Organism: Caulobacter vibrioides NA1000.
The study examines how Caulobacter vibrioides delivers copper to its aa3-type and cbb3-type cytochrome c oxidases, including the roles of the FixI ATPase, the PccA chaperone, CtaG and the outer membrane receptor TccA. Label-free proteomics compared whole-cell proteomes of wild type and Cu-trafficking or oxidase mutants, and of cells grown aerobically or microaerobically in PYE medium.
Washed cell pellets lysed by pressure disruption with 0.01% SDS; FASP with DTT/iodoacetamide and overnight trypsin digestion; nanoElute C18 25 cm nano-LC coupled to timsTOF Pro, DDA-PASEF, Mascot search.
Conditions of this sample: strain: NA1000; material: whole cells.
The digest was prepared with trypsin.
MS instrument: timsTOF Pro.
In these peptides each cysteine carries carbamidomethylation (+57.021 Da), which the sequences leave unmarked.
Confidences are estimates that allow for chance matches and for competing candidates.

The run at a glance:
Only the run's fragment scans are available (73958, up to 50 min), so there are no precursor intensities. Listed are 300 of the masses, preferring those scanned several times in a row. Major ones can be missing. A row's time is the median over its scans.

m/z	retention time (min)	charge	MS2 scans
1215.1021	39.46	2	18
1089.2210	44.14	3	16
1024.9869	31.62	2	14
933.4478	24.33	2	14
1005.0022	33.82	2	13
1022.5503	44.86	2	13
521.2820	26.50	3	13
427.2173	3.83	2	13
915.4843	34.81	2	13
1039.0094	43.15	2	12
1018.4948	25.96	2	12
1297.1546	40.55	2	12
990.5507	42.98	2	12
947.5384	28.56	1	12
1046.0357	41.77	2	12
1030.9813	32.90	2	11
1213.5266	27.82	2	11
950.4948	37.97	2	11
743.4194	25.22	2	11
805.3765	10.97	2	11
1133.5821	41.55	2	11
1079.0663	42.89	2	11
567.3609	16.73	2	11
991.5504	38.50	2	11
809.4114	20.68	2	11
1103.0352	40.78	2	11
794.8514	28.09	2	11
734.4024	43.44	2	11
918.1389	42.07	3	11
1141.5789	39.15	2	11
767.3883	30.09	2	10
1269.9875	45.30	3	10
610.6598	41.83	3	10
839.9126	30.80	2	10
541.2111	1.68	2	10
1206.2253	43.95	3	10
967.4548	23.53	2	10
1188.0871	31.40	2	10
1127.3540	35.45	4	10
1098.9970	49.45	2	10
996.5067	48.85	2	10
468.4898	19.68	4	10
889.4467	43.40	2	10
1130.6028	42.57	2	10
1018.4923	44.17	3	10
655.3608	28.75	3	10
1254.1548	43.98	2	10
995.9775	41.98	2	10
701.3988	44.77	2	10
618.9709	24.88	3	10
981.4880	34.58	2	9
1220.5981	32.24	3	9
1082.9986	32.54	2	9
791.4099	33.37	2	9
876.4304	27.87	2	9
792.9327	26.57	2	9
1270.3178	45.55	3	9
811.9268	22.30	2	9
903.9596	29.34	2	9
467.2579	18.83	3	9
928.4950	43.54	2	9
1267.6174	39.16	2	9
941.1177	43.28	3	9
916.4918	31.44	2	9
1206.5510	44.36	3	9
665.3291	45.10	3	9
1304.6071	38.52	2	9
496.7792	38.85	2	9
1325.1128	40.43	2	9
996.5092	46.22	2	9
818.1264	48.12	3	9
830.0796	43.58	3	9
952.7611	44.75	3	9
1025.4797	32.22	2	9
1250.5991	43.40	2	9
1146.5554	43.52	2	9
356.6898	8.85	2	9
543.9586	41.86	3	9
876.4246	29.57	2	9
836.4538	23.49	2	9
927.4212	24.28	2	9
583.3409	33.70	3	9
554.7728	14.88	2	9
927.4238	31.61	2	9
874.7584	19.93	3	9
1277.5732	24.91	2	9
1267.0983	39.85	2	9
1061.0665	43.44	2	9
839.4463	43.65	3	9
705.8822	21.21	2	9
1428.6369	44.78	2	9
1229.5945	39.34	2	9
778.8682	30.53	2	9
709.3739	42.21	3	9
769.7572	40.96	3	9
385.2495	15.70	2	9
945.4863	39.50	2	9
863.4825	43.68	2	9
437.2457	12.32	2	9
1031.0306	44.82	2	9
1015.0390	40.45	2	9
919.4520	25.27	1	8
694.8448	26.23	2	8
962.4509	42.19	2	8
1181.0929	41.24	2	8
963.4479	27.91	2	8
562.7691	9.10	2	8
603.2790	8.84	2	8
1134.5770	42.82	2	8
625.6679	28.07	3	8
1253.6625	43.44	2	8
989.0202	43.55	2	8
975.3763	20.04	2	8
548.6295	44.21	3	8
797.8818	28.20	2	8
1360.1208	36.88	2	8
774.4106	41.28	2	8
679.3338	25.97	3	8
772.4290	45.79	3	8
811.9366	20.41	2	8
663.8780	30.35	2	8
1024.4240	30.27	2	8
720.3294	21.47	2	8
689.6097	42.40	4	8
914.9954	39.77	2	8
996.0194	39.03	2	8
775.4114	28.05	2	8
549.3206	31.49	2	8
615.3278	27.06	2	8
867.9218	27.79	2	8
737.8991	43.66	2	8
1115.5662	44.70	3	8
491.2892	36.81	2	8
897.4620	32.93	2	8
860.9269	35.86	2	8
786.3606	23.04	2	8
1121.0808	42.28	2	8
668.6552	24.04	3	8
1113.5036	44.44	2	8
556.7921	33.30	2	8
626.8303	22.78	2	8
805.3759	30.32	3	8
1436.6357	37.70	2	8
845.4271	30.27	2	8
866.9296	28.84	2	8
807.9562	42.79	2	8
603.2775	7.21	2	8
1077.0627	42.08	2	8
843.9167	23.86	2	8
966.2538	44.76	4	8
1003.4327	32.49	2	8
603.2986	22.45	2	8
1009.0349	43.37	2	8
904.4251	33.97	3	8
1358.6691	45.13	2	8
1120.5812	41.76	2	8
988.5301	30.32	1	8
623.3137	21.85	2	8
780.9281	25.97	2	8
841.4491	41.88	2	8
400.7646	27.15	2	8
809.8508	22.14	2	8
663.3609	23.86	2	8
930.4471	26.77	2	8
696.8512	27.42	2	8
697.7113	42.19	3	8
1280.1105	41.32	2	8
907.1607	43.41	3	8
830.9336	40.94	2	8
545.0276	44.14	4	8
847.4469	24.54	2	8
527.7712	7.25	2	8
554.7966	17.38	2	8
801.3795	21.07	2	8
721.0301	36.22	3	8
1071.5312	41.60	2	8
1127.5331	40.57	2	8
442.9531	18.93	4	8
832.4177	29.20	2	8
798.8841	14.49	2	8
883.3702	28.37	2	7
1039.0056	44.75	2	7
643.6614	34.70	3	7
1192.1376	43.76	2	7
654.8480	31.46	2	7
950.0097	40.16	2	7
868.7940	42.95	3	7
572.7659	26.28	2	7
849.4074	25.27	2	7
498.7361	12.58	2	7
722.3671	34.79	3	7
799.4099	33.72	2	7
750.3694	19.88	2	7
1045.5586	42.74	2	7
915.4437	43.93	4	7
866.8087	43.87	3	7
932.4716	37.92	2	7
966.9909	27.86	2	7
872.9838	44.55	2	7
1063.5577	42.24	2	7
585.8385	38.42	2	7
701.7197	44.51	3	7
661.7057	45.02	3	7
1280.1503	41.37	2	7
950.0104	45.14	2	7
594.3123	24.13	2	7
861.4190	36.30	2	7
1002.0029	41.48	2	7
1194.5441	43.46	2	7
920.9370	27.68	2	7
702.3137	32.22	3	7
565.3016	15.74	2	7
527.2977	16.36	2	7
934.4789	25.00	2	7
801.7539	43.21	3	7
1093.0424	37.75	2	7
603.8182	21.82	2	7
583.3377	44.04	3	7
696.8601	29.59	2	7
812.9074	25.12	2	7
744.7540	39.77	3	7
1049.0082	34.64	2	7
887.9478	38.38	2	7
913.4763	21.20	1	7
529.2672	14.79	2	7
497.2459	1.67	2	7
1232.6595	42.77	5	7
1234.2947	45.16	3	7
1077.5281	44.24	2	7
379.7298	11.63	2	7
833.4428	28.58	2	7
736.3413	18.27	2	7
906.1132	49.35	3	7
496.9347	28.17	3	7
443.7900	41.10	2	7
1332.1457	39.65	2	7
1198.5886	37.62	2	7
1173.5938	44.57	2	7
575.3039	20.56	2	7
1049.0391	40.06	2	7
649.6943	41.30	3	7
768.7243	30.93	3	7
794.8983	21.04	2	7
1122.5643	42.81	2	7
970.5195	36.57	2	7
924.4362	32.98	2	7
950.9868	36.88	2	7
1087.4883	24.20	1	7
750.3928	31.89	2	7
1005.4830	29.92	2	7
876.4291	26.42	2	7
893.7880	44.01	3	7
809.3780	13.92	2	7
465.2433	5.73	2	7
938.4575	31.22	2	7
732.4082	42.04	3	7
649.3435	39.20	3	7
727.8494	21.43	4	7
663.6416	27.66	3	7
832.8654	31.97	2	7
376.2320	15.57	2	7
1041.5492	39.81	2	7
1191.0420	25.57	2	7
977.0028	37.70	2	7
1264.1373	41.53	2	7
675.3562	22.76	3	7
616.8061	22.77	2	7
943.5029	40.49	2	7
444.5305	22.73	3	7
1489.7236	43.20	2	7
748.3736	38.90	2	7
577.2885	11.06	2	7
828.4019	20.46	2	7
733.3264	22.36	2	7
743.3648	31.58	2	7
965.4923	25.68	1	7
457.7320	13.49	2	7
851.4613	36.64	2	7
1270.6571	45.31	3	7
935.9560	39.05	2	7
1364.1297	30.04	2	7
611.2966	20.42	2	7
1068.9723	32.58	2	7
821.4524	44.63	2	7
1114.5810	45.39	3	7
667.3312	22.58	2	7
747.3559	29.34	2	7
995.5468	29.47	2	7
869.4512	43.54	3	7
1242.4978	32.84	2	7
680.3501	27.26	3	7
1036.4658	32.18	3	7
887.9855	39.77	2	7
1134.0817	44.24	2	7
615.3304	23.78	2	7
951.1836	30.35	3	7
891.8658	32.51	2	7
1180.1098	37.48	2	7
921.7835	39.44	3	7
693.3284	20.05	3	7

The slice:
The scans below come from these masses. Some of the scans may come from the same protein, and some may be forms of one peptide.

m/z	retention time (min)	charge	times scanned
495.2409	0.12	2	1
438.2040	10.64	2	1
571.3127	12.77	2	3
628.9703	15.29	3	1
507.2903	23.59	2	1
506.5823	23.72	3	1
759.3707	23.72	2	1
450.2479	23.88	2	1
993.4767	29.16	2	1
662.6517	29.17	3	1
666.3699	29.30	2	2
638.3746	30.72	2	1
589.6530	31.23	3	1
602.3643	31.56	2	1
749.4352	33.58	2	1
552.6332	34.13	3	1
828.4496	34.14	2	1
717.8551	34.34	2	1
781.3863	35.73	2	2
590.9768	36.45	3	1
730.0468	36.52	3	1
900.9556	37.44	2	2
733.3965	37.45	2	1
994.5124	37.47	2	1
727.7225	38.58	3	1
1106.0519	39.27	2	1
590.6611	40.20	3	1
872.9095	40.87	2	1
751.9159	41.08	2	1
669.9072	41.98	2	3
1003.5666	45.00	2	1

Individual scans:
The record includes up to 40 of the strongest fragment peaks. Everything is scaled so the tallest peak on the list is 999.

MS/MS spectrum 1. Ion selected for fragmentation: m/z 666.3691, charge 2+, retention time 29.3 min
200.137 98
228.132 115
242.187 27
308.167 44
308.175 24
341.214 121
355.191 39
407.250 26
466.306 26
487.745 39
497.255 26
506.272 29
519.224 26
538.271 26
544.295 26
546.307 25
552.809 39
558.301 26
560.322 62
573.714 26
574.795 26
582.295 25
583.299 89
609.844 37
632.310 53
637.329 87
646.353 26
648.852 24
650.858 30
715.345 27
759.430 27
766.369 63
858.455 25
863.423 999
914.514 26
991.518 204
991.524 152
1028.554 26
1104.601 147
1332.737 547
Ranking:
  NIIKPEALYDR, 99%
Protein: N-methylhydantoinase HyuB (CCNA_02454, A0A0H3C9T9)
Fragment ions:
200.137 98 a2
228.132 115 b2
242.187 27 int IK
308.167 44 unknown
308.175 24 unknown
341.214 121 b3
355.191 39 unknown
407.250 26 unknown
466.306 26 unknown
487.745 39 y8-NH3^2
497.255 26 unknown
506.272 29 unknown
519.224 26 unknown
538.271 26 unknown
544.295 26 y9-NH3^2
546.307 25 unknown
552.809 39 y9^2
558.301 26 unknown
560.322 62 unknown
573.714 26 unknown
574.795 26 unknown
582.295 25 unknown
583.299 89 unknown
609.844 37 unknown
632.310 53 unknown
637.329 87 y5
646.353 26 unknown
648.852 24 unknown
650.858 30 unknown
715.345 27 unknown
759.430 27 unknown
766.369 63 y6
858.455 25 unknown
863.423 999 y7
914.514 26 unknown
991.518 204 y8
991.524 152 unknown
1028.554 26 unknown
1104.601 147 y9
1332.737 547 unknown

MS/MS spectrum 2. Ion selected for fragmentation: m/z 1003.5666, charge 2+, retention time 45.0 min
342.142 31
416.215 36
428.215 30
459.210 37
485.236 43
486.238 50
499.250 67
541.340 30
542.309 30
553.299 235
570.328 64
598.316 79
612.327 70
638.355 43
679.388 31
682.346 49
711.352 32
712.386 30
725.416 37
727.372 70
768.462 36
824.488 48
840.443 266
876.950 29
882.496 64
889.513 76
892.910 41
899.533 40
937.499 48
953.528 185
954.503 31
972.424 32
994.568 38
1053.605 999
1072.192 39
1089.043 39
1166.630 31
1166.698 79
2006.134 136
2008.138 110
Ranking:
  VEAGQIELLPGPTSAAALLR, 90%
Protein: histidine kinase (CCNA_02715, A0A0H3CBC1)
Fragment ions:
342.142 31 unknown
416.215 36 unknown
428.215 30 int GQIE
459.210 37 unknown
485.236 43 b5
486.238 50 unknown
499.250 67 int PTSAAA
541.340 30 unknown
542.309 30 unknown
553.299 235 unknown
570.328 64 a6
598.316 79 b6
612.327 70 unknown
638.355 43 unknown
679.388 31 unknown
682.346 49 unknown
711.352 32 unknown
712.386 30 unknown
725.416 37 unknown
727.372 70 b7
768.462 36 unknown
824.488 48 unknown
840.443 266 b8
876.950 29 unknown
882.496 64 y9-NH3
889.513 76 y18^2
892.910 41 unknown
899.533 40 y9
937.499 48 unknown
953.528 185 b9
954.503 31 unknown
972.424 32 unknown
994.568 38 p-H2O^2
1053.605 999 y11
1072.192 39 unknown
1089.043 39 unknown
1166.630 31 unknown
1166.698 79 y12
2006.134 136 p
2008.138 110 unknown

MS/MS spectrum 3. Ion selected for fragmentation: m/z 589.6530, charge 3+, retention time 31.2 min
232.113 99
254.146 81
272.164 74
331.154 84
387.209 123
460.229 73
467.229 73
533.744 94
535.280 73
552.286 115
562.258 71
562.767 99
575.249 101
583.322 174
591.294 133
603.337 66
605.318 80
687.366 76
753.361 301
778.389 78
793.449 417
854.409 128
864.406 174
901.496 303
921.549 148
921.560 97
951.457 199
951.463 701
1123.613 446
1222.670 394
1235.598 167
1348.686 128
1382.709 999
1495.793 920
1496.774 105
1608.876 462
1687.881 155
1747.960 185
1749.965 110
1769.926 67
Ranking: not identified

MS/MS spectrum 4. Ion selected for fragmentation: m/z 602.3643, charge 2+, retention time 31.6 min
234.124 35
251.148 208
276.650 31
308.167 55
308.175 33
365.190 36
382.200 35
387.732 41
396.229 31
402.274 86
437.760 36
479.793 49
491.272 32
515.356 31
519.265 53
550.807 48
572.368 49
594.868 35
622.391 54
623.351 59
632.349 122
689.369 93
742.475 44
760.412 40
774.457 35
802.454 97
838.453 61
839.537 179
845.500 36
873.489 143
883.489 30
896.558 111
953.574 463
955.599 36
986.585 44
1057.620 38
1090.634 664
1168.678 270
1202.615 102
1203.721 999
Ranking:
  LHGGPGLGLAIAK, 99%
Protein: histidine kinase (CCNA_02715, A0A0H3CBC1)
Fragment ions:
234.124 35 unknown
251.148 208 b2
276.650 31 unknown
308.167 55 unknown
308.175 33 b3
365.190 36 b4
382.200 35 unknown
387.732 41 unknown
396.229 31 unknown
402.274 86 y4
437.760 36 unknown
479.793 49 unknown
491.272 32 a6
515.356 31 y5
519.265 53 b6
550.807 48 unknown
572.368 49 y6
594.868 35 unknown
622.391 54 unknown
623.351 59 unknown
632.349 122 b7
689.369 93 b8
742.475 44 y8
760.412 40 unknown
774.457 35 a9
802.454 97 b9
838.453 61 unknown
839.537 179 y9
845.500 36 a10
873.489 143 b10
883.489 30 unknown
896.558 111 y10
953.574 463 y11
955.599 36 unknown
986.585 44 b11
1057.620 38 b12
1090.634 664 y12
1168.678 270 unknown
1202.615 102 unknown
1203.721 999 p

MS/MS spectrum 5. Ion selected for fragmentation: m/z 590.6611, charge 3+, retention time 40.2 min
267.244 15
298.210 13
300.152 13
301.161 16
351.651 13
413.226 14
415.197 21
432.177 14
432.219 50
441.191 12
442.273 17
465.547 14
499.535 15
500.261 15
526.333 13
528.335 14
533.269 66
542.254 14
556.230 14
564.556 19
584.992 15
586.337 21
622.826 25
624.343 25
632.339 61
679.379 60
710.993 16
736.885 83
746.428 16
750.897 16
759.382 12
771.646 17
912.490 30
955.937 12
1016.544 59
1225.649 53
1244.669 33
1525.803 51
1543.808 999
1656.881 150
Ranking:
  LIADLLDRDLVTEGAR, 99%
Protein: NagC-family transcriptional regulator (CCNA_01870, A0A0H3C8D7)
Fragment ions:
267.244 15 unknown
298.210 13 b3
300.152 13 int IAD
301.161 16 unknown
351.651 13 unknown
413.226 14 unknown
415.197 21 y4-NH3
432.177 14 unknown
432.219 50 y4
441.191 12 unknown
442.273 17 unknown
465.547 14 unknown
499.535 15 unknown
500.261 15 y9-NH3^2
526.333 13 b5
528.335 14 unknown
533.269 66 y5
542.254 14 unknown
556.230 14 unknown
564.556 19 unknown
584.992 15 p-NH3^3
586.337 21 unknown
622.826 25 y11^2
624.343 25 unknown
632.339 61 y6
679.379 60 y12^2
710.993 16 unknown
736.885 83 y13^2
746.428 16 unknown
750.897 16 unknown
759.382 12 unknown
771.646 17 unknown
912.490 30 unknown
955.937 12 unknown
1016.544 59 y9
1225.649 53 unknown
1244.669 33 y11
1525.803 51 y14-H2O
1543.808 999 y14
1656.881 150 y15

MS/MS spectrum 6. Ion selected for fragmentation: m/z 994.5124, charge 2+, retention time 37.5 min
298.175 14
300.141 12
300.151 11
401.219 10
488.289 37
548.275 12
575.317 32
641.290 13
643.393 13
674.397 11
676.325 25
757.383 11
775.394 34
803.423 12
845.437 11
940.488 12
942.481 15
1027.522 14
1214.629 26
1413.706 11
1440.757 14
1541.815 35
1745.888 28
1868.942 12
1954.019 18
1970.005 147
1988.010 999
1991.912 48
Ranking:
  EIGFTQVSVSHEVSPLMK, 99%
Protein: N-methylhydantoinase HyuB (CCNA_02454, A0A0H3C9T9)
Fragment ions:
298.175 14 unknown
300.141 12 unknown
300.151 11 b3
401.219 10 unknown
488.289 37 y4
548.275 12 b5
575.317 32 y5
641.290 13 unknown
643.393 13 unknown
674.397 11 y6
676.325 25 b6
757.383 11 b7-H2O
775.394 34 b7
803.423 12 y7
845.437 11 unknown
940.488 12 y8
942.481 15 unknown
1027.522 14 y9
1214.629 26 unknown
1413.706 11 b13
1440.757 14 y13
1541.815 35 y14
1745.888 28 y16
1868.942 12 unknown
1954.019 18 unknown
1970.005 147 unknown
1988.010 999 p
1991.912 48 unknown

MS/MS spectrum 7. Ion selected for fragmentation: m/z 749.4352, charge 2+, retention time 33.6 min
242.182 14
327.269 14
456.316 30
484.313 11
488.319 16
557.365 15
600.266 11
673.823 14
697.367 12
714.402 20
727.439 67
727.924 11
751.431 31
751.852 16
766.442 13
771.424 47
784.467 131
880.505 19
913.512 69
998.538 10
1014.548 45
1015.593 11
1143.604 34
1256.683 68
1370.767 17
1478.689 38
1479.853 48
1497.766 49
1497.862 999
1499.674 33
Ranking:
  KILETEGPAALSLR, 99%
Protein: TetR-family transcriptional regulator (CCNA_02287, A0A0H3CA16)
Fragment ions:
242.182 14 unknown
327.269 14 unknown
456.316 30 a4
484.313 11 b4
488.319 16 y4
557.365 15 unknown
600.266 11 unknown
673.823 14 unknown
697.367 12 unknown
714.402 20 b6
727.439 67 y7
727.924 11 unknown
751.431 31 unknown
751.852 16 unknown
766.442 13 unknown
771.424 47 b7
784.467 131 y8
880.505 19 unknown
913.512 69 y9
998.538 10 unknown
1014.548 45 y10
1015.593 11 unknown
1143.604 34 y11
1256.683 68 y12
1370.767 17 unknown
1478.689 38 unknown
1479.853 48 unknown
1497.766 49 unknown
1497.862 999 p
1499.674 33 unknown

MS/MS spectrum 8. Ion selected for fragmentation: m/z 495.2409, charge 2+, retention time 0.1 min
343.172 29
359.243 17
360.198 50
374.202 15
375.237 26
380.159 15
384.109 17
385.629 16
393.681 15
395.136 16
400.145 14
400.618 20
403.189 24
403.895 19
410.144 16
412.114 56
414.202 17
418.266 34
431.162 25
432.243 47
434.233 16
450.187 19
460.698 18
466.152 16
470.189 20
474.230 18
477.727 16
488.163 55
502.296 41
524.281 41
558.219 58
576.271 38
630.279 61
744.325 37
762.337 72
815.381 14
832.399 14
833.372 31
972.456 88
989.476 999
Ranking:
  ARGETDNAR, 90%
Protein: TetR-family transcriptional regulator (CCNA_02287, A0A0H3CA16)
Fragment ions:
343.172 29 y3-NH3
359.243 17 unknown
360.198 50 y3
374.202 15 unknown
375.237 26 unknown
380.159 15 unknown
384.109 17 unknown
385.629 16 unknown
393.681 15 unknown
395.136 16 unknown
400.145 14 unknown
400.618 20 unknown
403.189 24 unknown
403.895 19 unknown
410.144 16 unknown
412.114 56 unknown
414.202 17 unknown
418.266 34 unknown
431.162 25 unknown
432.243 47 unknown
434.233 16 unknown
450.187 19 unknown
460.698 18 unknown
466.152 16 unknown
470.189 20 unknown
474.230 18 unknown
477.727 16 unknown
488.163 55 unknown
502.296 41 unknown
524.281 41 unknown
558.219 58 unknown
576.271 38 y5
630.279 61 b6
744.325 37 b7
762.337 72 y7
815.381 14 unknown
832.399 14 unknown
833.372 31 unknown
972.456 88 unknown
989.476 999 p

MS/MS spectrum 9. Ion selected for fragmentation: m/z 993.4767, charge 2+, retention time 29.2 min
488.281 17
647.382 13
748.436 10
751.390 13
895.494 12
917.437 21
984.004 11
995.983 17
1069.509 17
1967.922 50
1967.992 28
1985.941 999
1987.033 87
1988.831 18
Ranking:
  EETVERPLDQADDLAER, 60%
Protein: N-methylhydantoinase HyuB (CCNA_02454, A0A0H3C9T9), if the peptide is right
Fragment ions:
488.281 17 y4
647.382 13 unknown
748.436 10 unknown
751.390 13 unknown
895.494 12 unknown
917.437 21 y8
984.004 11 unknown
995.983 17 unknown
1069.509 17 b9
1967.922 50 unknown
1967.992 28 unknown
1985.941 999 p
1987.033 87 unknown
1988.831 18 unknown

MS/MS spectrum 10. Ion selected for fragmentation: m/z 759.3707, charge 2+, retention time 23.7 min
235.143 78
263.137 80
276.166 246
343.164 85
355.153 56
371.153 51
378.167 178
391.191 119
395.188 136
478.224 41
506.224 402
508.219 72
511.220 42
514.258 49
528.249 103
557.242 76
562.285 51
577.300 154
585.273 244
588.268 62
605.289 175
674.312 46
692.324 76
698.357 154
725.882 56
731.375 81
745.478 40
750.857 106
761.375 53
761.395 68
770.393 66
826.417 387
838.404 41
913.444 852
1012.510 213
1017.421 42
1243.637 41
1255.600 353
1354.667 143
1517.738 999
Ranking:
  YVDQVSGALGHDTR, 99%
Protein: N-methylhydantoinase HyuB (CCNA_02454, A0A0H3C9T9)
Fragment ions:
235.143 78 a2
263.137 80 b2
276.166 246 y2
343.164 85 unknown
355.153 56 unknown
371.153 51 unknown
378.167 178 b3
391.191 119 y3
395.188 136 unknown
478.224 41 unknown
506.224 402 b4
508.219 72 unknown
511.220 42 y4-NH3
514.258 49 unknown
528.249 103 y4
557.242 76 unknown
562.285 51 y11-NH3^2
577.300 154 a5
585.273 244 y5
588.268 62 b5-NH3
605.289 175 b5
674.312 46 b6-H2O
692.324 76 b6
698.357 154 y6
725.882 56 unknown
731.375 81 unknown
745.478 40 unknown
750.857 106 p-NH3^2
761.375 53 unknown
761.395 68 unknown
770.393 66 unknown
826.417 387 y8
838.404 41 unknown
913.444 852 y9
1012.510 213 y10
1017.421 42 unknown
1243.637 41 unknown
1255.600 353 y12
1354.667 143 y13
1517.738 999 p

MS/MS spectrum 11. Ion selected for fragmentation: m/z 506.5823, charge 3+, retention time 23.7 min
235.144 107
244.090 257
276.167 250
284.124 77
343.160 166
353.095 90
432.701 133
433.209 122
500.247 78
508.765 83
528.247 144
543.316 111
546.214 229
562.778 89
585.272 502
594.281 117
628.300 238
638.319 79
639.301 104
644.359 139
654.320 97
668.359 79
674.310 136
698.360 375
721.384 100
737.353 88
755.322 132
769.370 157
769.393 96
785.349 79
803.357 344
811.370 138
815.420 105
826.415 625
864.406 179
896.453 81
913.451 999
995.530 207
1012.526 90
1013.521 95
The same neutral mass as scan 10, in a different charge state and at about the same time. Recurring here: that scan's y2, y4, y5, y6, y8, y9 and y10.
Ranking:
  YVDQVSGALGHDTR, 99%
Protein: N-methylhydantoinase HyuB (CCNA_02454, A0A0H3C9T9)
Fragment ions:
235.144 107 a2
244.090 257 int DQ
276.167 250 y2
284.124 77 unknown
343.160 166 int VDQ
353.095 90 unknown
432.701 133 unknown
433.209 122 unknown
500.247 78 unknown
508.765 83 unknown
528.247 144 y4
543.316 111 unknown
546.214 229 unknown
562.778 89 unknown
585.272 502 y5
594.281 117 unknown
628.300 238 y12^2
638.319 79 unknown
639.301 104 unknown
644.359 139 unknown
654.320 97 unknown
668.359 79 unknown
674.310 136 b6-H2O
698.360 375 y6
721.384 100 unknown
737.353 88 unknown
755.322 132 unknown
769.370 157 unknown
769.393 96 y7
785.349 79 unknown
803.357 344 b8-NH3
811.370 138 unknown
815.420 105 unknown
826.415 625 y8
864.406 179 unknown
896.453 81 unknown
913.451 999 y9
995.530 207 unknown
1012.526 90 y10
1013.521 95 y10 M+1

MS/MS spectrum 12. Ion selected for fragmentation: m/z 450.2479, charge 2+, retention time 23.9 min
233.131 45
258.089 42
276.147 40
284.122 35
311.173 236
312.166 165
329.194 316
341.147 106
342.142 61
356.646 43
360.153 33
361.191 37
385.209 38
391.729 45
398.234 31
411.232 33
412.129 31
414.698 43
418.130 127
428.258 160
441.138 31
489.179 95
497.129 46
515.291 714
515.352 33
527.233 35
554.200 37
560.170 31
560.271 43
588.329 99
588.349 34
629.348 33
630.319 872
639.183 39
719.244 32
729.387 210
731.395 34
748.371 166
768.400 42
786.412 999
Ranking:
  IGVDSVPGR, 99%
Protein: histidine kinase (CCNA_02715, A0A0H3CBC1)
Fragment ions:
233.131 45 unknown
258.089 42 unknown
276.147 40 unknown
284.122 35 unknown
311.173 236 unknown
312.166 165 y3-NH3
329.194 316 y3
341.147 106 unknown
342.142 61 unknown
356.646 43 unknown
360.153 33 unknown
361.191 37 unknown
385.209 38 b4
391.729 45 unknown
398.234 31 unknown
411.232 33 y4-NH3
412.129 31 unknown
414.698 43 unknown
418.130 127 unknown
428.258 160 y4
441.138 31 unknown
489.179 95 unknown
497.129 46 unknown
515.291 714 y5
515.352 33 unknown
527.233 35 unknown
554.200 37 unknown
560.170 31 unknown
560.271 43 unknown
588.329 99 unknown
588.349 34 unknown
629.348 33 unknown
630.319 872 y6
639.183 39 unknown
719.244 32 unknown
729.387 210 y7
731.395 34 unknown
748.371 166 unknown
768.400 42 y8-H2O
786.412 999 y8

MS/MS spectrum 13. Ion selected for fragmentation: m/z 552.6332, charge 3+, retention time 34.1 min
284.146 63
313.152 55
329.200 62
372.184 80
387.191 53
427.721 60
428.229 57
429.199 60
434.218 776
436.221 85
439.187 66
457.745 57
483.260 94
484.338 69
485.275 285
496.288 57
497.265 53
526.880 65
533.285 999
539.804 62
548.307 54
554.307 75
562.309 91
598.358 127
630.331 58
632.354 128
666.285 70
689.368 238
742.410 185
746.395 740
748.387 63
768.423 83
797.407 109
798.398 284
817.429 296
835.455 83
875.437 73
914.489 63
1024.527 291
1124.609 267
Ranking:
  GKDAILSGPAGGVVGMAR, 99%
Protein: N-methylhydantoinase HyuB (CCNA_02454, A0A0H3C9T9)
Fragment ions:
284.146 63 unknown
313.152 55 int SGPA
329.200 62 unknown
372.184 80 b4
387.191 53 unknown
427.721 60 unknown
428.229 57 unknown
429.199 60 unknown
434.218 776 y4
436.221 85 unknown
439.187 66 unknown
457.745 57 y10^2
483.260 94 unknown
484.338 69 unknown
485.275 285 b5
496.288 57 unknown
497.265 53 unknown
526.880 65 unknown
533.285 999 y5
539.804 62 unknown
548.307 54 unknown
554.307 75 unknown
562.309 91 b13^2
598.358 127 b6
630.331 58 unknown
632.354 128 y6
666.285 70 unknown
689.368 238 y7
742.410 185 b8
746.395 740 y8
748.387 63 unknown
768.423 83 unknown
797.407 109 unknown
798.398 284 unknown
817.429 296 y9
835.455 83 unknown
875.437 73 unknown
914.489 63 y10
1024.527 291 b12
1124.609 267 unknown

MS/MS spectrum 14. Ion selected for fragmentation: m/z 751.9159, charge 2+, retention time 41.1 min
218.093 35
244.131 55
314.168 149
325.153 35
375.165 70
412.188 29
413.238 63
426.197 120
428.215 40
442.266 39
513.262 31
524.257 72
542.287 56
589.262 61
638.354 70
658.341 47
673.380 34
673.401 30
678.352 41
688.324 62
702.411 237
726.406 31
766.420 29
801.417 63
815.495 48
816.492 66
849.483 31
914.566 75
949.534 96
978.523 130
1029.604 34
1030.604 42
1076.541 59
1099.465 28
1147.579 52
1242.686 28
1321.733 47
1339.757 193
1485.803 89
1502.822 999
Ranking:
  YPNVDVIGASLLNK, 99%
Protein: Uncharacterized protein (CCNA_01801, A0A0H3CAC3)
Fragment ions:
218.093 35 unknown
244.131 55 y2-NH3
314.168 149 unknown
325.153 35 unknown
375.165 70 b3
412.188 29 unknown
413.238 63 unknown
426.197 120 int PNVD
428.215 40 int NVDV
442.266 39 unknown
513.262 31 unknown
524.257 72 unknown
542.287 56 unknown
589.262 61 b5
638.354 70 int PNVDVI
658.341 47 unknown
673.380 34 unknown
673.401 30 unknown
678.352 41 unknown
688.324 62 b6
702.411 237 y7
726.406 31 unknown
766.420 29 unknown
801.417 63 b7
815.495 48 y8
816.492 66 unknown
849.483 31 unknown
914.566 75 y9
949.534 96 unknown
978.523 130 unknown
1029.604 34 y10
1030.604 42 y10 M+1
1076.541 59 unknown
1099.465 28 unknown
1147.579 52 unknown
1242.686 28 b12
1321.733 47 y13-H2O
1339.757 193 y13
1485.803 89 unknown
1502.822 999 p

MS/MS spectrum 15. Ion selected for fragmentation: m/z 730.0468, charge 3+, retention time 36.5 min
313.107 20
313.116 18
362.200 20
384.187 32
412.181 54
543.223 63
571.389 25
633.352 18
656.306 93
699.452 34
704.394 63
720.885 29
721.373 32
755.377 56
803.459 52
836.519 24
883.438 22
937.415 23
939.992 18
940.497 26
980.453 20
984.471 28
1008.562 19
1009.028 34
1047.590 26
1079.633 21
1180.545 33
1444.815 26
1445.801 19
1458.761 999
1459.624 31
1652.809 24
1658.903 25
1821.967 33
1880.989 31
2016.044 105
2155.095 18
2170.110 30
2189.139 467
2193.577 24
Ranking:
  ATHGYVDHVEAATHQLLIGR, 90%
Protein: Alpha/beta hydrolase family protein (CCNA_03409, A0A0H3CD12)
Fragment ions:
313.107 20 unknown
313.116 18 unknown
362.200 20 unknown
384.187 32 unknown
412.181 54 unknown
543.223 63 unknown
571.389 25 y5
633.352 18 unknown
656.306 93 unknown
699.452 34 y6
704.394 63 unknown
720.885 29 unknown
721.373 32 unknown
755.377 56 unknown
803.459 52 unknown
836.519 24 y7
883.438 22 unknown
937.415 23 unknown
939.992 18 y17^2
940.497 26 y17^2 M+1
980.453 20 b9
984.471 28 unknown
1008.562 19 unknown
1009.028 34 unknown
1047.590 26 unknown
1079.633 21 y10
1180.545 33 b11
1444.815 26 y13
1445.801 19 unknown
1458.761 999 unknown
1459.624 31 unknown
1652.809 24 unknown
1658.903 25 y15
1821.967 33 y16
1880.989 31 unknown
2016.044 105 y18
2155.095 18 unknown
2170.110 30 unknown
2189.139 467 unknown
2193.577 24 unknown

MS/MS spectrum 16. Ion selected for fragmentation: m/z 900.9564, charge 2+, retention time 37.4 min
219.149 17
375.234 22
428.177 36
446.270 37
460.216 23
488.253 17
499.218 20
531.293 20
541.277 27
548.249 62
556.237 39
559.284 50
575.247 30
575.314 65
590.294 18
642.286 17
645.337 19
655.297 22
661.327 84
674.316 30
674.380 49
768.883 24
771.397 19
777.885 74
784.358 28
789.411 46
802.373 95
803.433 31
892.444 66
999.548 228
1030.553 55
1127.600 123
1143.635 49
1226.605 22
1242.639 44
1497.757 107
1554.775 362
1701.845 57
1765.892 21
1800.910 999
Ranking:
  VFGPSADQPLDVEAVTR, 99%
Protein: N-methylhydantoinase HyuB (CCNA_02454, A0A0H3C9T9)
Fragment ions:
219.149 17 a2
375.234 22 y3
428.177 36 unknown
446.270 37 y4
460.216 23 unknown
488.253 17 b5
499.218 20 int PSADQ
531.293 20 a6
541.277 27 b6-H2O
548.249 62 unknown
556.237 39 unknown
559.284 50 b6
575.247 30 unknown
575.314 65 y5
590.294 18 unknown
642.286 17 unknown
645.337 19 unknown
655.297 22 unknown
661.327 84 unknown
674.316 30 b7
674.380 49 y6
768.883 24 y15-H2O^2
771.397 19 y7-H2O
777.885 74 y15^2
784.358 28 b8-H2O
789.411 46 y7
802.373 95 b8
803.433 31 unknown
892.444 66 p-NH3^2
999.548 228 y9
1030.553 55 unknown
1127.600 123 y10
1143.635 49 unknown
1226.605 22 b12
1242.639 44 y11
1497.757 107 y14
1554.775 362 y15
1701.845 57 y16
1765.892 21 unknown
1800.910 999 p

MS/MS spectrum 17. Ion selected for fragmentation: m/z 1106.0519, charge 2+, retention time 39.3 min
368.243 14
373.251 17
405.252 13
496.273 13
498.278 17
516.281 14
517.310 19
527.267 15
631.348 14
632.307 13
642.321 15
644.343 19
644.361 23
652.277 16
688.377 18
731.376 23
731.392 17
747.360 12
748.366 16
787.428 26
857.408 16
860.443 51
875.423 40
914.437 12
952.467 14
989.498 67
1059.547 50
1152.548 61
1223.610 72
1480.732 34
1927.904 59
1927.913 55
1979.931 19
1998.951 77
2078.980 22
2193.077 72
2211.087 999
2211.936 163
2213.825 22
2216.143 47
Ranking:
  VLATMQSGSLAYELDDGSVVR, 99%
Protein: N-methylhydantoinase HyuB (CCNA_02454, A0A0H3C9T9)
Fragment ions:
368.243 14 unknown
373.251 17 y3
405.252 13 unknown
496.273 13 unknown
498.278 17 b5-H2O
516.281 14 b5
517.310 19 y5
527.267 15 unknown
631.348 14 unknown
632.307 13 unknown
642.321 15 unknown
644.343 19 b6
644.361 23 unknown
652.277 16 unknown
688.377 18 unknown
731.376 23 b7
731.392 17 unknown
747.360 12 y7
748.366 16 unknown
787.428 26 unknown
857.408 16 b9-H2O
860.443 51 y8
875.423 40 b9
914.437 12 unknown
952.467 14 unknown
989.498 67 y9
1059.547 50 b11
1152.548 61 y10
1223.610 72 y11
1480.732 34 y14
1927.904 59 y18
1927.913 55 unknown
1979.931 19 unknown
1998.951 77 y19
2078.980 22 unknown
2193.077 72 unknown
2211.087 999 p
2211.936 163 unknown
2213.825 22 unknown
2216.143 47 unknown

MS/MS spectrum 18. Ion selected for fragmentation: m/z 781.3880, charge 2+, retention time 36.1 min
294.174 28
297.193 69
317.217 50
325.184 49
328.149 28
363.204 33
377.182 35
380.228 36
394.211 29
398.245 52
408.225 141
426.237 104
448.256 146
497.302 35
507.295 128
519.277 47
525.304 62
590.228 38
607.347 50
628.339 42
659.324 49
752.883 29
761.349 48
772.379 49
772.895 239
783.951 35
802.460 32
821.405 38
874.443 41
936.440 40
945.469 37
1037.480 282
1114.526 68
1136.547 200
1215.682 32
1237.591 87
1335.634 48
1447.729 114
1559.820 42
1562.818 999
Ranking:
  GGPLTVTDCNVMLGK, 99%
Protein: N-methylhydantoinase HyuB (CCNA_02454, A0A0H3C9T9)
Fragment ions:
294.174 28 unknown
297.193 69 a4
317.217 50 y3
325.184 49 b4
328.149 28 unknown
363.204 33 unknown
377.182 35 unknown
380.228 36 unknown
394.211 29 unknown
398.245 52 unknown
408.225 141 b5-H2O
426.237 104 b5
448.256 146 y4
497.302 35 unknown
507.295 128 b6-H2O
519.277 47 unknown
525.304 62 b6
590.228 38 unknown
607.347 50 unknown
628.339 42 unknown
659.324 49 unknown
752.883 29 y14^2
761.349 48 unknown
772.379 49 p-H2O^2
772.895 239 unknown
783.951 35 unknown
802.460 32 unknown
821.405 38 y7
874.443 41 unknown
936.440 40 y8
945.469 37 unknown
1037.480 282 y9
1114.526 68 b11
1136.547 200 y10
1215.682 32 unknown
1237.591 87 y11
1335.634 48 unknown
1447.729 114 y13
1559.820 42 unknown
1562.818 999 unknown

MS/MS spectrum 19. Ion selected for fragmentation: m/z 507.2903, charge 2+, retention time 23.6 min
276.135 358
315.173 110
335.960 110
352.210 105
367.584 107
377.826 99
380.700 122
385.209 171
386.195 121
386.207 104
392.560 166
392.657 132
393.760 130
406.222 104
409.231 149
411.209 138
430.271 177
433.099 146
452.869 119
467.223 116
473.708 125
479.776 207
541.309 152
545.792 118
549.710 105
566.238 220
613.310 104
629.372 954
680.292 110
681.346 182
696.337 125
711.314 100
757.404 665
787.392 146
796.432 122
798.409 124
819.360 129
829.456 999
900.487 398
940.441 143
Ranking:
  LAAEAQAALR, 90%
Protein: N-methylhydantoinase HyuB (CCNA_02454, A0A0H3C9T9)
Fragment ions:
276.135 358 unknown
315.173 110 unknown
335.960 110 unknown
352.210 105 unknown
367.584 107 unknown
377.826 99 unknown
380.700 122 unknown
385.209 171 b4
386.195 121 unknown
386.207 104 unknown
392.560 166 unknown
392.657 132 unknown
393.760 130 unknown
406.222 104 y8-H2O^2
409.231 149 unknown
411.209 138 unknown
430.271 177 y4
433.099 146 unknown
452.869 119 unknown
467.223 116 unknown
473.708 125 unknown
479.776 207 unknown
541.309 152 y5-NH3
545.792 118 unknown
549.710 105 unknown
566.238 220 unknown
613.310 104 unknown
629.372 954 y6
680.292 110 unknown
681.346 182 unknown
696.337 125 unknown
711.314 100 unknown
757.404 665 unknown
787.392 146 unknown
796.432 122 unknown
798.409 124 unknown
819.360 129 unknown
829.456 999 y8
900.487 398 y9
940.441 143 unknown

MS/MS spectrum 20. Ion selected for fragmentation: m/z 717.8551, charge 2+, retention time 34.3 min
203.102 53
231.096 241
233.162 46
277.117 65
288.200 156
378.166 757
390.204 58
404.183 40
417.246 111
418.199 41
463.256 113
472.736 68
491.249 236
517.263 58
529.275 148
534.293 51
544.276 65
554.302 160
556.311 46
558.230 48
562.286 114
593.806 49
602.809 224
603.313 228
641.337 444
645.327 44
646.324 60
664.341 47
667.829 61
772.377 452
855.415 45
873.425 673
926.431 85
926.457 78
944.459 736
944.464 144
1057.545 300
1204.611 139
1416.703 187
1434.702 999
Ranking:
  TEFLATMSHEIR, 99%
Protein: histidine kinase (CCNA_02715, A0A0H3CBC1)
Fragment ions:
203.102 53 a2
231.096 241 b2
233.162 46 unknown
277.117 65 int EF
288.200 156 y2
378.166 757 b3
390.204 58 int EFL
404.183 40 unknown
417.246 111 y3
418.199 41 unknown
463.256 113 a4
472.736 68 y8^2
491.249 236 b4
517.263 58 unknown
529.275 148 y9^2
534.293 51 a5
544.276 65 b5-H2O
554.302 160 y4
556.311 46 unknown
558.230 48 unknown
562.286 114 b5
593.806 49 y10-H2O^2
602.809 224 y10^2
603.313 228 y10^2 M+1
641.337 444 y5
645.327 44 b6-H2O
646.324 60 unknown
664.341 47 unknown
667.829 61 unknown
772.377 452 y6
855.415 45 y7-H2O
873.425 673 y7
926.431 85 unknown
926.457 78 y8-H2O
944.459 736 unknown
944.464 144 y8
1057.545 300 y9
1204.611 139 y10
1416.703 187 unknown
1434.702 999 p

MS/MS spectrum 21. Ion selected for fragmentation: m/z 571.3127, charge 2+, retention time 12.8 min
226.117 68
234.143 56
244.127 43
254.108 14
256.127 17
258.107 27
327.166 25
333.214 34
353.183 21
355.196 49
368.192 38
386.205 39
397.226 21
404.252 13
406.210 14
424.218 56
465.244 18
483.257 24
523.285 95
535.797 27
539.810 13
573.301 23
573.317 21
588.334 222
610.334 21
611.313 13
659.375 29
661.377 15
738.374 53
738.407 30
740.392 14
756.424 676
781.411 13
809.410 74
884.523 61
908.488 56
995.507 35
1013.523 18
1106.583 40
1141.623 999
Ranking:
  AADKPAPSAVSK, 99%
Protein: Microsomal dipeptidase (CCNA_02832, A0A0H3CAT8)
Fragment ions:
226.117 68 unknown
234.143 56 y2
244.127 43 int DK
254.108 14 unknown
256.127 17 int APS
258.107 27 b3
327.166 25 int APSA
333.214 34 y3
353.183 21 int PAPS
355.196 49 int PSAV
368.192 38 b4-H2O
386.205 39 b4
397.226 21 unknown
404.252 13 y4
406.210 14 unknown
424.218 56 int PAPSA
465.244 18 b5-H2O
483.257 24 b5
523.285 95 int PAPSAV
535.797 27 y11^2
539.810 13 unknown
573.301 23 unknown
573.317 21 unknown
588.334 222 y6
610.334 21 unknown
611.313 13 unknown
659.375 29 y7
661.377 15 unknown
738.374 53 b8
738.407 30 y8-H2O
740.392 14 unknown
756.424 676 y8
781.411 13 unknown
809.410 74 b9
884.523 61 y9
908.488 56 b10
995.507 35 b11
1013.523 18 unknown
1106.583 40 unknown
1141.623 999 p

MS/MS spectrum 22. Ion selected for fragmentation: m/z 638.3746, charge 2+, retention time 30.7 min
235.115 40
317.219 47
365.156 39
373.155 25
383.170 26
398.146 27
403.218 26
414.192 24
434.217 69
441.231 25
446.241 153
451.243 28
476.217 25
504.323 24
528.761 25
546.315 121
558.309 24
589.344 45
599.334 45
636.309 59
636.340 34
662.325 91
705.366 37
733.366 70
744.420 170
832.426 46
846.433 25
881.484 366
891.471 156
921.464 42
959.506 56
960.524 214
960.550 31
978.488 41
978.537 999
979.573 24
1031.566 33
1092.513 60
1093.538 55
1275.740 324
Ranking:
  ALLPHGAAIDAVK, 99%
Protein: N-methylhydantoinase HyuB (CCNA_02454, A0A0H3C9T9)
Fragment ions:
235.115 40 unknown
317.219 47 y3
365.156 39 unknown
373.155 25 unknown
383.170 26 unknown
398.146 27 unknown
403.218 26 unknown
414.192 24 unknown
434.217 69 int PHGAA
441.231 25 unknown
446.241 153 unknown
451.243 28 unknown
476.217 25 unknown
504.323 24 unknown
528.761 25 unknown
546.315 121 y11^2
558.309 24 unknown
589.344 45 b6
599.334 45 y6-NH3
636.309 59 unknown
636.340 34 unknown
662.325 91 unknown
705.366 37 unknown
733.366 70 unknown
744.420 170 y8
832.426 46 unknown
846.433 25 unknown
881.484 366 y9
891.471 156 unknown
921.464 42 unknown
959.506 56 unknown
960.524 214 y10-H2O
960.550 31 unknown
978.488 41 unknown
978.537 999 y10
979.573 24 unknown
1031.566 33 unknown
1092.513 60 unknown
1093.538 55 unknown
1275.740 324 p

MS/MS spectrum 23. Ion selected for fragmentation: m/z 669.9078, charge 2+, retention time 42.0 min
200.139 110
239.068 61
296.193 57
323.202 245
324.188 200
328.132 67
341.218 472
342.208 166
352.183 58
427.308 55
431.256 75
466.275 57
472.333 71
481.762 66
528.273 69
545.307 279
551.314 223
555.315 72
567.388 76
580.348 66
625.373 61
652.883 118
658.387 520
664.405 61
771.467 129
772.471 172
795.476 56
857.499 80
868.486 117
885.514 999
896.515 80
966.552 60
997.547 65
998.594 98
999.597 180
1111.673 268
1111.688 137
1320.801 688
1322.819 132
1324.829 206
Ranking:
  QVLINLLNNAVK, 99%
Protein: histidine kinase (CCNA_02715, A0A0H3CBC1)
Fragment ions:
200.139 110 a2
239.068 61 unknown
296.193 57 unknown
323.202 245 b3-H2O
324.188 200 b3-NH3
328.132 67 unknown
341.218 472 b3
342.208 166 unknown
352.183 58 unknown
427.308 55 unknown
431.256 75 y4
466.275 57 unknown
472.333 71 unknown
481.762 66 unknown
528.273 69 y5-NH3
545.307 279 y5
551.314 223 b5-NH3
555.315 72 unknown
567.388 76 unknown
580.348 66 unknown
625.373 61 unknown
652.883 118 unknown
658.387 520 y6
664.405 61 b6-NH3
771.467 129 y7
772.471 172 unknown
795.476 56 unknown
857.499 80 unknown
868.486 117 y8-NH3
885.514 999 y8
896.515 80 unknown
966.552 60 unknown
997.547 65 unknown
998.594 98 y9
999.597 180 unknown
1111.673 268 unknown
1111.688 137 y10
1320.801 688 unknown
1322.819 132 unknown
1324.829 206 unknown

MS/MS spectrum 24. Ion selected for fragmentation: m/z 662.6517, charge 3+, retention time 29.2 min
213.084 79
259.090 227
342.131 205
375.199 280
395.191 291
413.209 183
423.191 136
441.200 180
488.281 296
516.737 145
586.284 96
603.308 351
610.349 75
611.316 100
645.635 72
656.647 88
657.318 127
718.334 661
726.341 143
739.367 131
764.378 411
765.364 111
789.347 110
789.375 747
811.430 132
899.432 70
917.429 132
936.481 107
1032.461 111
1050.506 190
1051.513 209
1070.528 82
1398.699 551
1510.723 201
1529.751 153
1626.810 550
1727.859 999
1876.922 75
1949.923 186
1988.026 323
Ranking:
  EETVERPLDQADDLAER, 99%
Protein: N-methylhydantoinase HyuB (CCNA_02454, A0A0H3C9T9)
Fragment ions:
213.084 79 unknown
259.090 227 b2
342.131 205 b3-H2O
375.199 280 y3
395.191 291 y7^2
413.209 183 unknown
423.191 136 unknown
441.200 180 b4-H2O
488.281 296 y4
516.737 145 y9^2
586.284 96 y5-NH3
603.308 351 y5
610.349 75 unknown
611.316 100 unknown
645.635 72 unknown
656.647 88 p-H2O^3
657.318 127 unknown
718.334 661 y6
726.341 143 b6-H2O
739.367 131 unknown
764.378 411 y13^2
765.364 111 unknown
789.347 110 unknown
789.375 747 y7
811.430 132 unknown
899.432 70 y8-H2O
917.429 132 y8
936.481 107 b8-H2O
1032.461 111 y9
1050.506 190 unknown
1051.513 209 b9-H2O
1070.528 82 unknown
1398.699 551 y12
1510.723 201 y13-NH3
1529.751 153 unknown
1626.810 550 y14
1727.859 999 y15
1876.922 75 unknown
1949.923 186 unknown
1988.026 323 unknown

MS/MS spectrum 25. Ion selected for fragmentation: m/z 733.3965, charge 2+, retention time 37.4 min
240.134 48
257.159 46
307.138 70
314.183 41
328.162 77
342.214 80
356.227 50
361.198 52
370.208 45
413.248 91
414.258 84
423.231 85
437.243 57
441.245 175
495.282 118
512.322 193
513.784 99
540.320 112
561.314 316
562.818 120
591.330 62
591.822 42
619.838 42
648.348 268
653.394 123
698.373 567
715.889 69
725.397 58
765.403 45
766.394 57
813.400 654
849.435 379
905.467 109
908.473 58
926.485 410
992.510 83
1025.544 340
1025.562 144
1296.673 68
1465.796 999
Ranking:
  GLGGGVVLDHSLWR, 99%
Protein: NagC-family transcriptional regulator (CCNA_01870, A0A0H3C8D7)
Fragment ions:
240.134 48 unknown
257.159 46 unknown
307.138 70 unknown
314.183 41 unknown
328.162 77 unknown
342.214 80 unknown
356.227 50 unknown
361.198 52 y2
370.208 45 unknown
413.248 91 a6
414.258 84 unknown
423.231 85 b6-H2O
437.243 57 unknown
441.245 175 b6
495.282 118 unknown
512.322 193 a7
513.784 99 unknown
540.320 112 b7
561.314 316 y4
562.818 120 y9^2
591.330 62 y10^2
591.822 42 unknown
619.838 42 y11^2
648.348 268 y12^2
653.394 123 b8
698.373 567 y5
715.889 69 unknown
725.397 58 unknown
765.403 45 unknown
766.394 57 unknown
813.400 654 y6
849.435 379 unknown
905.467 109 b10
908.473 58 y7-H2O
926.485 410 y7
992.510 83 b11
1025.544 340 unknown
1025.562 144 y8
1296.673 68 unknown
1465.796 999 p

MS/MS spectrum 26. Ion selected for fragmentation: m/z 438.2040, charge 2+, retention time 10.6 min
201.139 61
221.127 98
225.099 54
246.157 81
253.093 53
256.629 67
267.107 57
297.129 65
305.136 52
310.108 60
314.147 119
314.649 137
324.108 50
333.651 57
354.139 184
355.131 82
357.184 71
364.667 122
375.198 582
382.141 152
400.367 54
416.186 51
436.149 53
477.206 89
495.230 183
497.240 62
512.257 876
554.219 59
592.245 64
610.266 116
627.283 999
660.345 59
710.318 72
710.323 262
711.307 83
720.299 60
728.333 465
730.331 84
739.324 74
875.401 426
Ranking:
  FTDHEAR, 99%
Protein: N-methylhydantoinase HyuB (CCNA_02454, A0A0H3C9T9)
Fragment ions:
201.139 61 unknown
221.127 98 a2
225.099 54 int DH-CO
246.157 81 y2
253.093 53 int DH
256.629 67 y4^2
267.107 57 int HE
297.129 65 unknown
305.136 52 y5-H2O^2
310.108 60 unknown
314.147 119 y5^2
314.649 137 unknown
324.108 50 unknown
333.651 57 unknown
354.139 184 int TDH
355.131 82 unknown
357.184 71 y3-H2O
364.667 122 y6^2
375.198 582 y3
382.141 152 unknown
400.367 54 unknown
416.186 51 unknown
436.149 53 unknown
477.206 89 unknown
495.230 183 y4-NH3
497.240 62 unknown
512.257 876 y4
554.219 59 unknown
592.245 64 unknown
610.266 116 y5-NH3
627.283 999 y5
660.345 59 unknown
710.318 72 unknown
710.323 262 y6-H2O
711.307 83 y6-NH3
720.299 60 unknown
728.333 465 y6
730.331 84 unknown
739.324 74 unknown
875.401 426 p

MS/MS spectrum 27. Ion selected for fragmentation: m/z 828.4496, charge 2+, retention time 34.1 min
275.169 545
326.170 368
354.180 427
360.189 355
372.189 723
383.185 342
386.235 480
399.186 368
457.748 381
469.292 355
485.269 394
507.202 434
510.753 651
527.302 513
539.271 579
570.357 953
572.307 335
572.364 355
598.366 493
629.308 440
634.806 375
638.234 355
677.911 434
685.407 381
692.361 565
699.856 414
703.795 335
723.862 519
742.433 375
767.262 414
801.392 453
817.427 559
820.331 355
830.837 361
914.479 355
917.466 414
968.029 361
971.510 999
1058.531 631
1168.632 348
Same neutral mass as scan 13, in a different charge state and at about the same time. Shared peaks include scan 13's b4, b5, b6, y9, y10 and y10^2.
Ranking:
  GKDAILSGPAGGVVGMAR, 90%
Protein: N-methylhydantoinase HyuB (CCNA_02454, A0A0H3C9T9)
Fragment ions:
275.169 545 unknown
326.170 368 unknown
354.180 427 b4-H2O
360.189 355 unknown
372.189 723 b4
383.185 342 unknown
386.235 480 unknown
399.186 368 unknown
457.748 381 y10^2
469.292 355 unknown
485.269 394 b5
507.202 434 unknown
510.753 651 unknown
527.302 513 unknown
539.271 579 unknown
570.357 953 a6
572.307 335 unknown
572.364 355 unknown
598.366 493 b6
629.308 440 unknown
634.806 375 unknown
638.234 355 unknown
677.911 434 unknown
685.407 381 unknown
692.361 565 unknown
699.856 414 unknown
703.795 335 unknown
723.862 519 unknown
742.433 375 unknown
767.262 414 unknown
801.392 453 unknown
817.427 559 y9
820.331 355 unknown
830.837 361 unknown
914.479 355 y10
917.466 414 unknown
968.029 361 unknown
971.510 999 y11
1058.531 631 y12
1168.632 348 unknown

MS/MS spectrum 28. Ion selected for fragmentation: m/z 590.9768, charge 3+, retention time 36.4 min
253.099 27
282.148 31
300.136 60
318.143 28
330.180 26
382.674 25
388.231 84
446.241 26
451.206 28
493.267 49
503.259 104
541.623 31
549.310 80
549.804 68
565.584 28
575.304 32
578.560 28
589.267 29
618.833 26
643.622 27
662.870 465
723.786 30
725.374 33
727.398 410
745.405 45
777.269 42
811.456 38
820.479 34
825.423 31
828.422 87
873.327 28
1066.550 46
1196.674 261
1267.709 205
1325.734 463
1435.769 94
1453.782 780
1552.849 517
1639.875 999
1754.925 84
Ranking:
  MSVEGAVLRPLDDAAAR, 99%
Protein: N-methylhydantoinase HyuB (CCNA_02454, A0A0H3C9T9)
Fragment ions:
253.099 27 unknown
282.148 31 unknown
300.136 60 b3-H2O
318.143 28 b3
330.180 26 unknown
382.674 25 unknown
388.231 84 y4
446.241 26 unknown
451.206 28 unknown
493.267 49 unknown
503.259 104 y5
541.623 31 unknown
549.310 80 y10^2
549.804 68 unknown
565.584 28 unknown
575.304 32 unknown
578.560 28 unknown
589.267 29 unknown
618.833 26 unknown
643.622 27 unknown
662.870 465 y13^2
723.786 30 unknown
725.374 33 unknown
727.398 410 y14^2
745.405 45 unknown
777.269 42 unknown
811.456 38 unknown
820.479 34 unknown
825.423 31 unknown
828.422 87 y8
873.327 28 unknown
1066.550 46 unknown
1196.674 261 y11
1267.709 205 y12
1325.734 463 unknown
1435.769 94 y14-H2O
1453.782 780 y14
1552.849 517 y15
1639.875 999 y16
1754.925 84 unknown

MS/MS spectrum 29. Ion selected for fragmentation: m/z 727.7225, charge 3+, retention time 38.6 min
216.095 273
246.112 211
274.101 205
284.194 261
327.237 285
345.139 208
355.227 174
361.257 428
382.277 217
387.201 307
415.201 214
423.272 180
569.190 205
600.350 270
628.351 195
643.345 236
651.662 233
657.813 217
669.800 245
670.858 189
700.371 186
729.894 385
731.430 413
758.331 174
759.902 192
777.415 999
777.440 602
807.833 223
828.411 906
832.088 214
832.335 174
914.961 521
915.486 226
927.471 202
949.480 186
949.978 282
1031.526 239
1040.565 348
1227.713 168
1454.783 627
Ranking:
  LVAASGEPGPYVLVGHSMAGLR, 90%
Protein: Alpha/beta hydrolase family protein (CCNA_03409, A0A0H3CD12)
Fragment ions:
216.095 273 int ASG
246.112 211 unknown
274.101 205 int SGE
284.194 261 b3
327.237 285 unknown
345.139 208 int ASGE
355.227 174 unknown
361.257 428 unknown
382.277 217 unknown
387.201 307 unknown
415.201 214 unknown
423.272 180 unknown
569.190 205 unknown
600.350 270 unknown
628.351 195 unknown
643.345 236 y12-NH3^2
651.662 233 unknown
657.813 217 unknown
669.800 245 unknown
670.858 189 unknown
700.371 186 y13^2
729.894 385 unknown
731.430 413 unknown
758.331 174 unknown
759.902 192 unknown
777.415 999 y15^2
777.440 602 unknown
807.833 223 unknown
828.411 906 y8
832.088 214 unknown
832.335 174 unknown
914.961 521 unknown
915.486 226 unknown
927.471 202 y9
949.480 186 y19^2
949.978 282 y19^2 M+1
1031.526 239 unknown
1040.565 348 y10
1227.713 168 unknown
1454.783 627 unknown

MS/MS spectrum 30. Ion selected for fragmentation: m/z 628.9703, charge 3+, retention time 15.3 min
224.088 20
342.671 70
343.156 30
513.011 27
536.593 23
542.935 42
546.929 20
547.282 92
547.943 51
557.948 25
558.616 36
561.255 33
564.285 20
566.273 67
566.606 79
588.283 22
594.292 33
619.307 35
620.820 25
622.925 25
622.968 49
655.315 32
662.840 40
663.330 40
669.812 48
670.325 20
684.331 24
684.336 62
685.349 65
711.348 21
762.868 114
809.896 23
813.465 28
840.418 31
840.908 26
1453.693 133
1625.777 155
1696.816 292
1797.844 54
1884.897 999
Ranking:
  STATAESRPYHHGDLSR, 99%
Protein: TetR-family transcriptional regulator (CCNA_02287, A0A0H3CA16)
Fragment ions:
224.088 20 unknown
342.671 70 y6^2
343.156 30 b4-H2O
513.011 27 unknown
536.593 23 unknown
542.935 42 unknown
546.929 20 unknown
547.282 92 y5
547.943 51 unknown
557.948 25 unknown
558.616 36 unknown
561.255 33 b6
564.285 20 unknown
566.273 67 y15^3
566.606 79 y15^3 M+1
588.283 22 unknown
594.292 33 unknown
619.307 35 y10^2
620.820 25 unknown
622.925 25 unknown
622.968 49 p-H2O^3
655.315 32 unknown
662.840 40 y11^2
663.330 40 unknown
669.812 48 b12^2
670.325 20 unknown
684.331 24 unknown
684.336 62 y6
685.349 65 unknown
711.348 21 unknown
762.868 114 y13^2
809.896 23 unknown
813.465 28 unknown
840.418 31 unknown
840.908 26 unknown
1453.693 133 y12
1625.777 155 y14
1696.816 292 y15
1797.844 54 y16
1884.897 999 p

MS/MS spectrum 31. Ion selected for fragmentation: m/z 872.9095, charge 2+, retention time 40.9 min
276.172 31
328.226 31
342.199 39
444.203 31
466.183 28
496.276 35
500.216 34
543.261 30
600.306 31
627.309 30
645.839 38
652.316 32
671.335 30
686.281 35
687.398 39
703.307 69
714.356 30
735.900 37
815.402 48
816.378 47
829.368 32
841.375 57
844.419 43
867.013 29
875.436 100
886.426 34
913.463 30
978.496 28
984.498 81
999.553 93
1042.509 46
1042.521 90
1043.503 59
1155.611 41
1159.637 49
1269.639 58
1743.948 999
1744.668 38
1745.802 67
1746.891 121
Ranking:
  DQMTNLGVAYVCFAR, 60%
  DQMTNIGVAYVCFAR, 30%
Mass alone cannot separate the I and L versions.
Protein: TetR-family transcriptional regulator (CCNA_02287, A0A0H3CA16)
Fragment ions for the first candidate:
276.172 31 unknown
328.226 31 unknown
342.199 39 unknown
444.203 31 unknown
466.183 28 unknown
496.276 35 unknown
500.216 34 unknown
543.261 30 unknown
600.306 31 unknown
627.309 30 unknown
645.839 38 unknown
652.316 32 y5
671.335 30 unknown
686.281 35 b6-NH3
687.398 39 unknown
703.307 69 b6
714.356 30 unknown
735.900 37 unknown
815.402 48 y6
816.378 47 unknown
829.368 32 unknown
841.375 57 b8-H2O
844.419 43 unknown
867.013 29 unknown
875.436 100 unknown
886.426 34 y7
913.463 30 unknown
978.496 28 unknown
984.498 81 unknown
999.553 93 unknown
1042.509 46 y9
1042.521 90 unknown
1043.503 59 y9 M+1
1155.611 41 y10
1159.637 49 unknown
1269.639 58 y11
1743.948 999 unknown
1744.668 38 unknown
1745.802 67 unknown
1746.891 121 unknown

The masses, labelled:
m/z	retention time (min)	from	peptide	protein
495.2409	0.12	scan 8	ARGETDNAR	TetR-family transcriptional regulator (A0A0H3CA16)
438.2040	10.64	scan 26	FTDHEAR	N-methylhydantoinase HyuB (A0A0H3C9T9)
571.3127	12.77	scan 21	AADKPAPSAVSK	Microsomal dipeptidase (A0A0H3CAT8)
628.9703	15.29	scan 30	STATAESRPYHHGDLSR	TetR-family transcriptional regulator (A0A0H3CA16)
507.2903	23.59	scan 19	LAAEAQAALR	N-methylhydantoinase HyuB (A0A0H3C9T9)
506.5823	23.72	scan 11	YVDQVSGALGHDTR	N-methylhydantoinase HyuB (A0A0H3C9T9)
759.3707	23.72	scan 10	YVDQVSGALGHDTR	N-methylhydantoinase HyuB (A0A0H3C9T9)
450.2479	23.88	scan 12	IGVDSVPGR	histidine kinase (A0A0H3CBC1)
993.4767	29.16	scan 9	EETVERPLDQADDLAER (uncertain)	N-methylhydantoinase HyuB (A0A0H3C9T9), if the peptide is right
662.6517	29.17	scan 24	EETVERPLDQADDLAER	N-methylhydantoinase HyuB (A0A0H3C9T9)
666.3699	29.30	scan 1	NIIKPEALYDR	N-methylhydantoinase HyuB (A0A0H3C9T9)
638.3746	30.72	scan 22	ALLPHGAAIDAVK	N-methylhydantoinase HyuB (A0A0H3C9T9)
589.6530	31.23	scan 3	unknown	-
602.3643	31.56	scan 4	LHGGPGLGLAIAK	histidine kinase (A0A0H3CBC1)
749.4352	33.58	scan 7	KILETEGPAALSLR	TetR-family transcriptional regulator (A0A0H3CA16)
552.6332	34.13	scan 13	GKDAILSGPAGGVVGMAR	N-methylhydantoinase HyuB (A0A0H3C9T9)
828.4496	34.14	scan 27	GKDAILSGPAGGVVGMAR	N-methylhydantoinase HyuB (A0A0H3C9T9)
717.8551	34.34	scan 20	TEFLATMSHEIR	histidine kinase (A0A0H3CBC1)
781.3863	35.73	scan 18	GGPLTVTDCNVMLGK	N-methylhydantoinase HyuB (A0A0H3C9T9)
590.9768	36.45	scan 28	MSVEGAVLRPLDDAAAR	N-methylhydantoinase HyuB (A0A0H3C9T9)
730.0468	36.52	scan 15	ATHGYVDHVEAATHQLLIGR	Alpha/beta hydrolase family protein (A0A0H3CD12)
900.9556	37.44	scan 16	VFGPSADQPLDVEAVTR	N-methylhydantoinase HyuB (A0A0H3C9T9)
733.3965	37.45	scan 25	GLGGGVVLDHSLWR	NagC-family transcriptional regulator (A0A0H3C8D7)
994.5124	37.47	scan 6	EIGFTQVSVSHEVSPLMK	N-methylhydantoinase HyuB (A0A0H3C9T9)
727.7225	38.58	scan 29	LVAASGEPGPYVLVGHSMAGLR	Alpha/beta hydrolase family protein (A0A0H3CD12)
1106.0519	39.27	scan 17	VLATMQSGSLAYELDDGSVVR	N-methylhydantoinase HyuB (A0A0H3C9T9)
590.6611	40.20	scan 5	LIADLLDRDLVTEGAR	NagC-family transcriptional regulator (A0A0H3C8D7)
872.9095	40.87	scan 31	DQMTNLGVAYVCFAR (I or L uncertain)	TetR-family transcriptional regulator (A0A0H3CA16)
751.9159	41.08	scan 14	YPNVDVIGASLLNK	Uncharacterized protein (A0A0H3CAC3)
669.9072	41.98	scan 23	QVLINLLNNAVK	histidine kinase (A0A0H3CBC1)
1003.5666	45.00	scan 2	VEAGQIELLPGPTSAAALLR	histidine kinase (A0A0H3CBC1)

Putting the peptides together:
- Scans 1, 6, 10, 11, 13, 16, 17, 18, 19, 22, 24, 26, 27 and 28: 12 peptides of N-methylhydantoinase HyuB (CCNA_02454, A0A0H3C9T9). These scans cover residues 51-63, 107-117, 125-141, 165-171, 178-195, 216-229, 247-264, 350-364, 373-389, 490-506, 510-519 and 913-933 of its 1192 residues. Scan 9 may belong here too.
- Scans 2, 4, 12, 20 and 23: 5 peptides of histidine kinase (CCNA_02715, A0A0H3CBC1). These scans cover residues 321-332, 382-401, 439-450, 505-517 and 527-535 of its 693 residues.
- Scans 5 and 25: 2 peptides of NagC-family transcriptional regulator (CCNA_01870, A0A0H3C8D7). These scans cover residues 58-73 and 230-243 of its 384 residues.
- Scans 7, 8, 30 and 31: 4 peptides of TetR-family transcriptional regulator (CCNA_02287, A0A0H3CA16). These scans cover residues 2-18, 26-39 and 81-104 of its 209 residues.
- Scans 15 and 29: 2 peptides of Alpha/beta hydrolase family protein (CCNA_03409, A0A0H3CD12). These scans cover residues 118-139 and 279-298 of its 318 residues.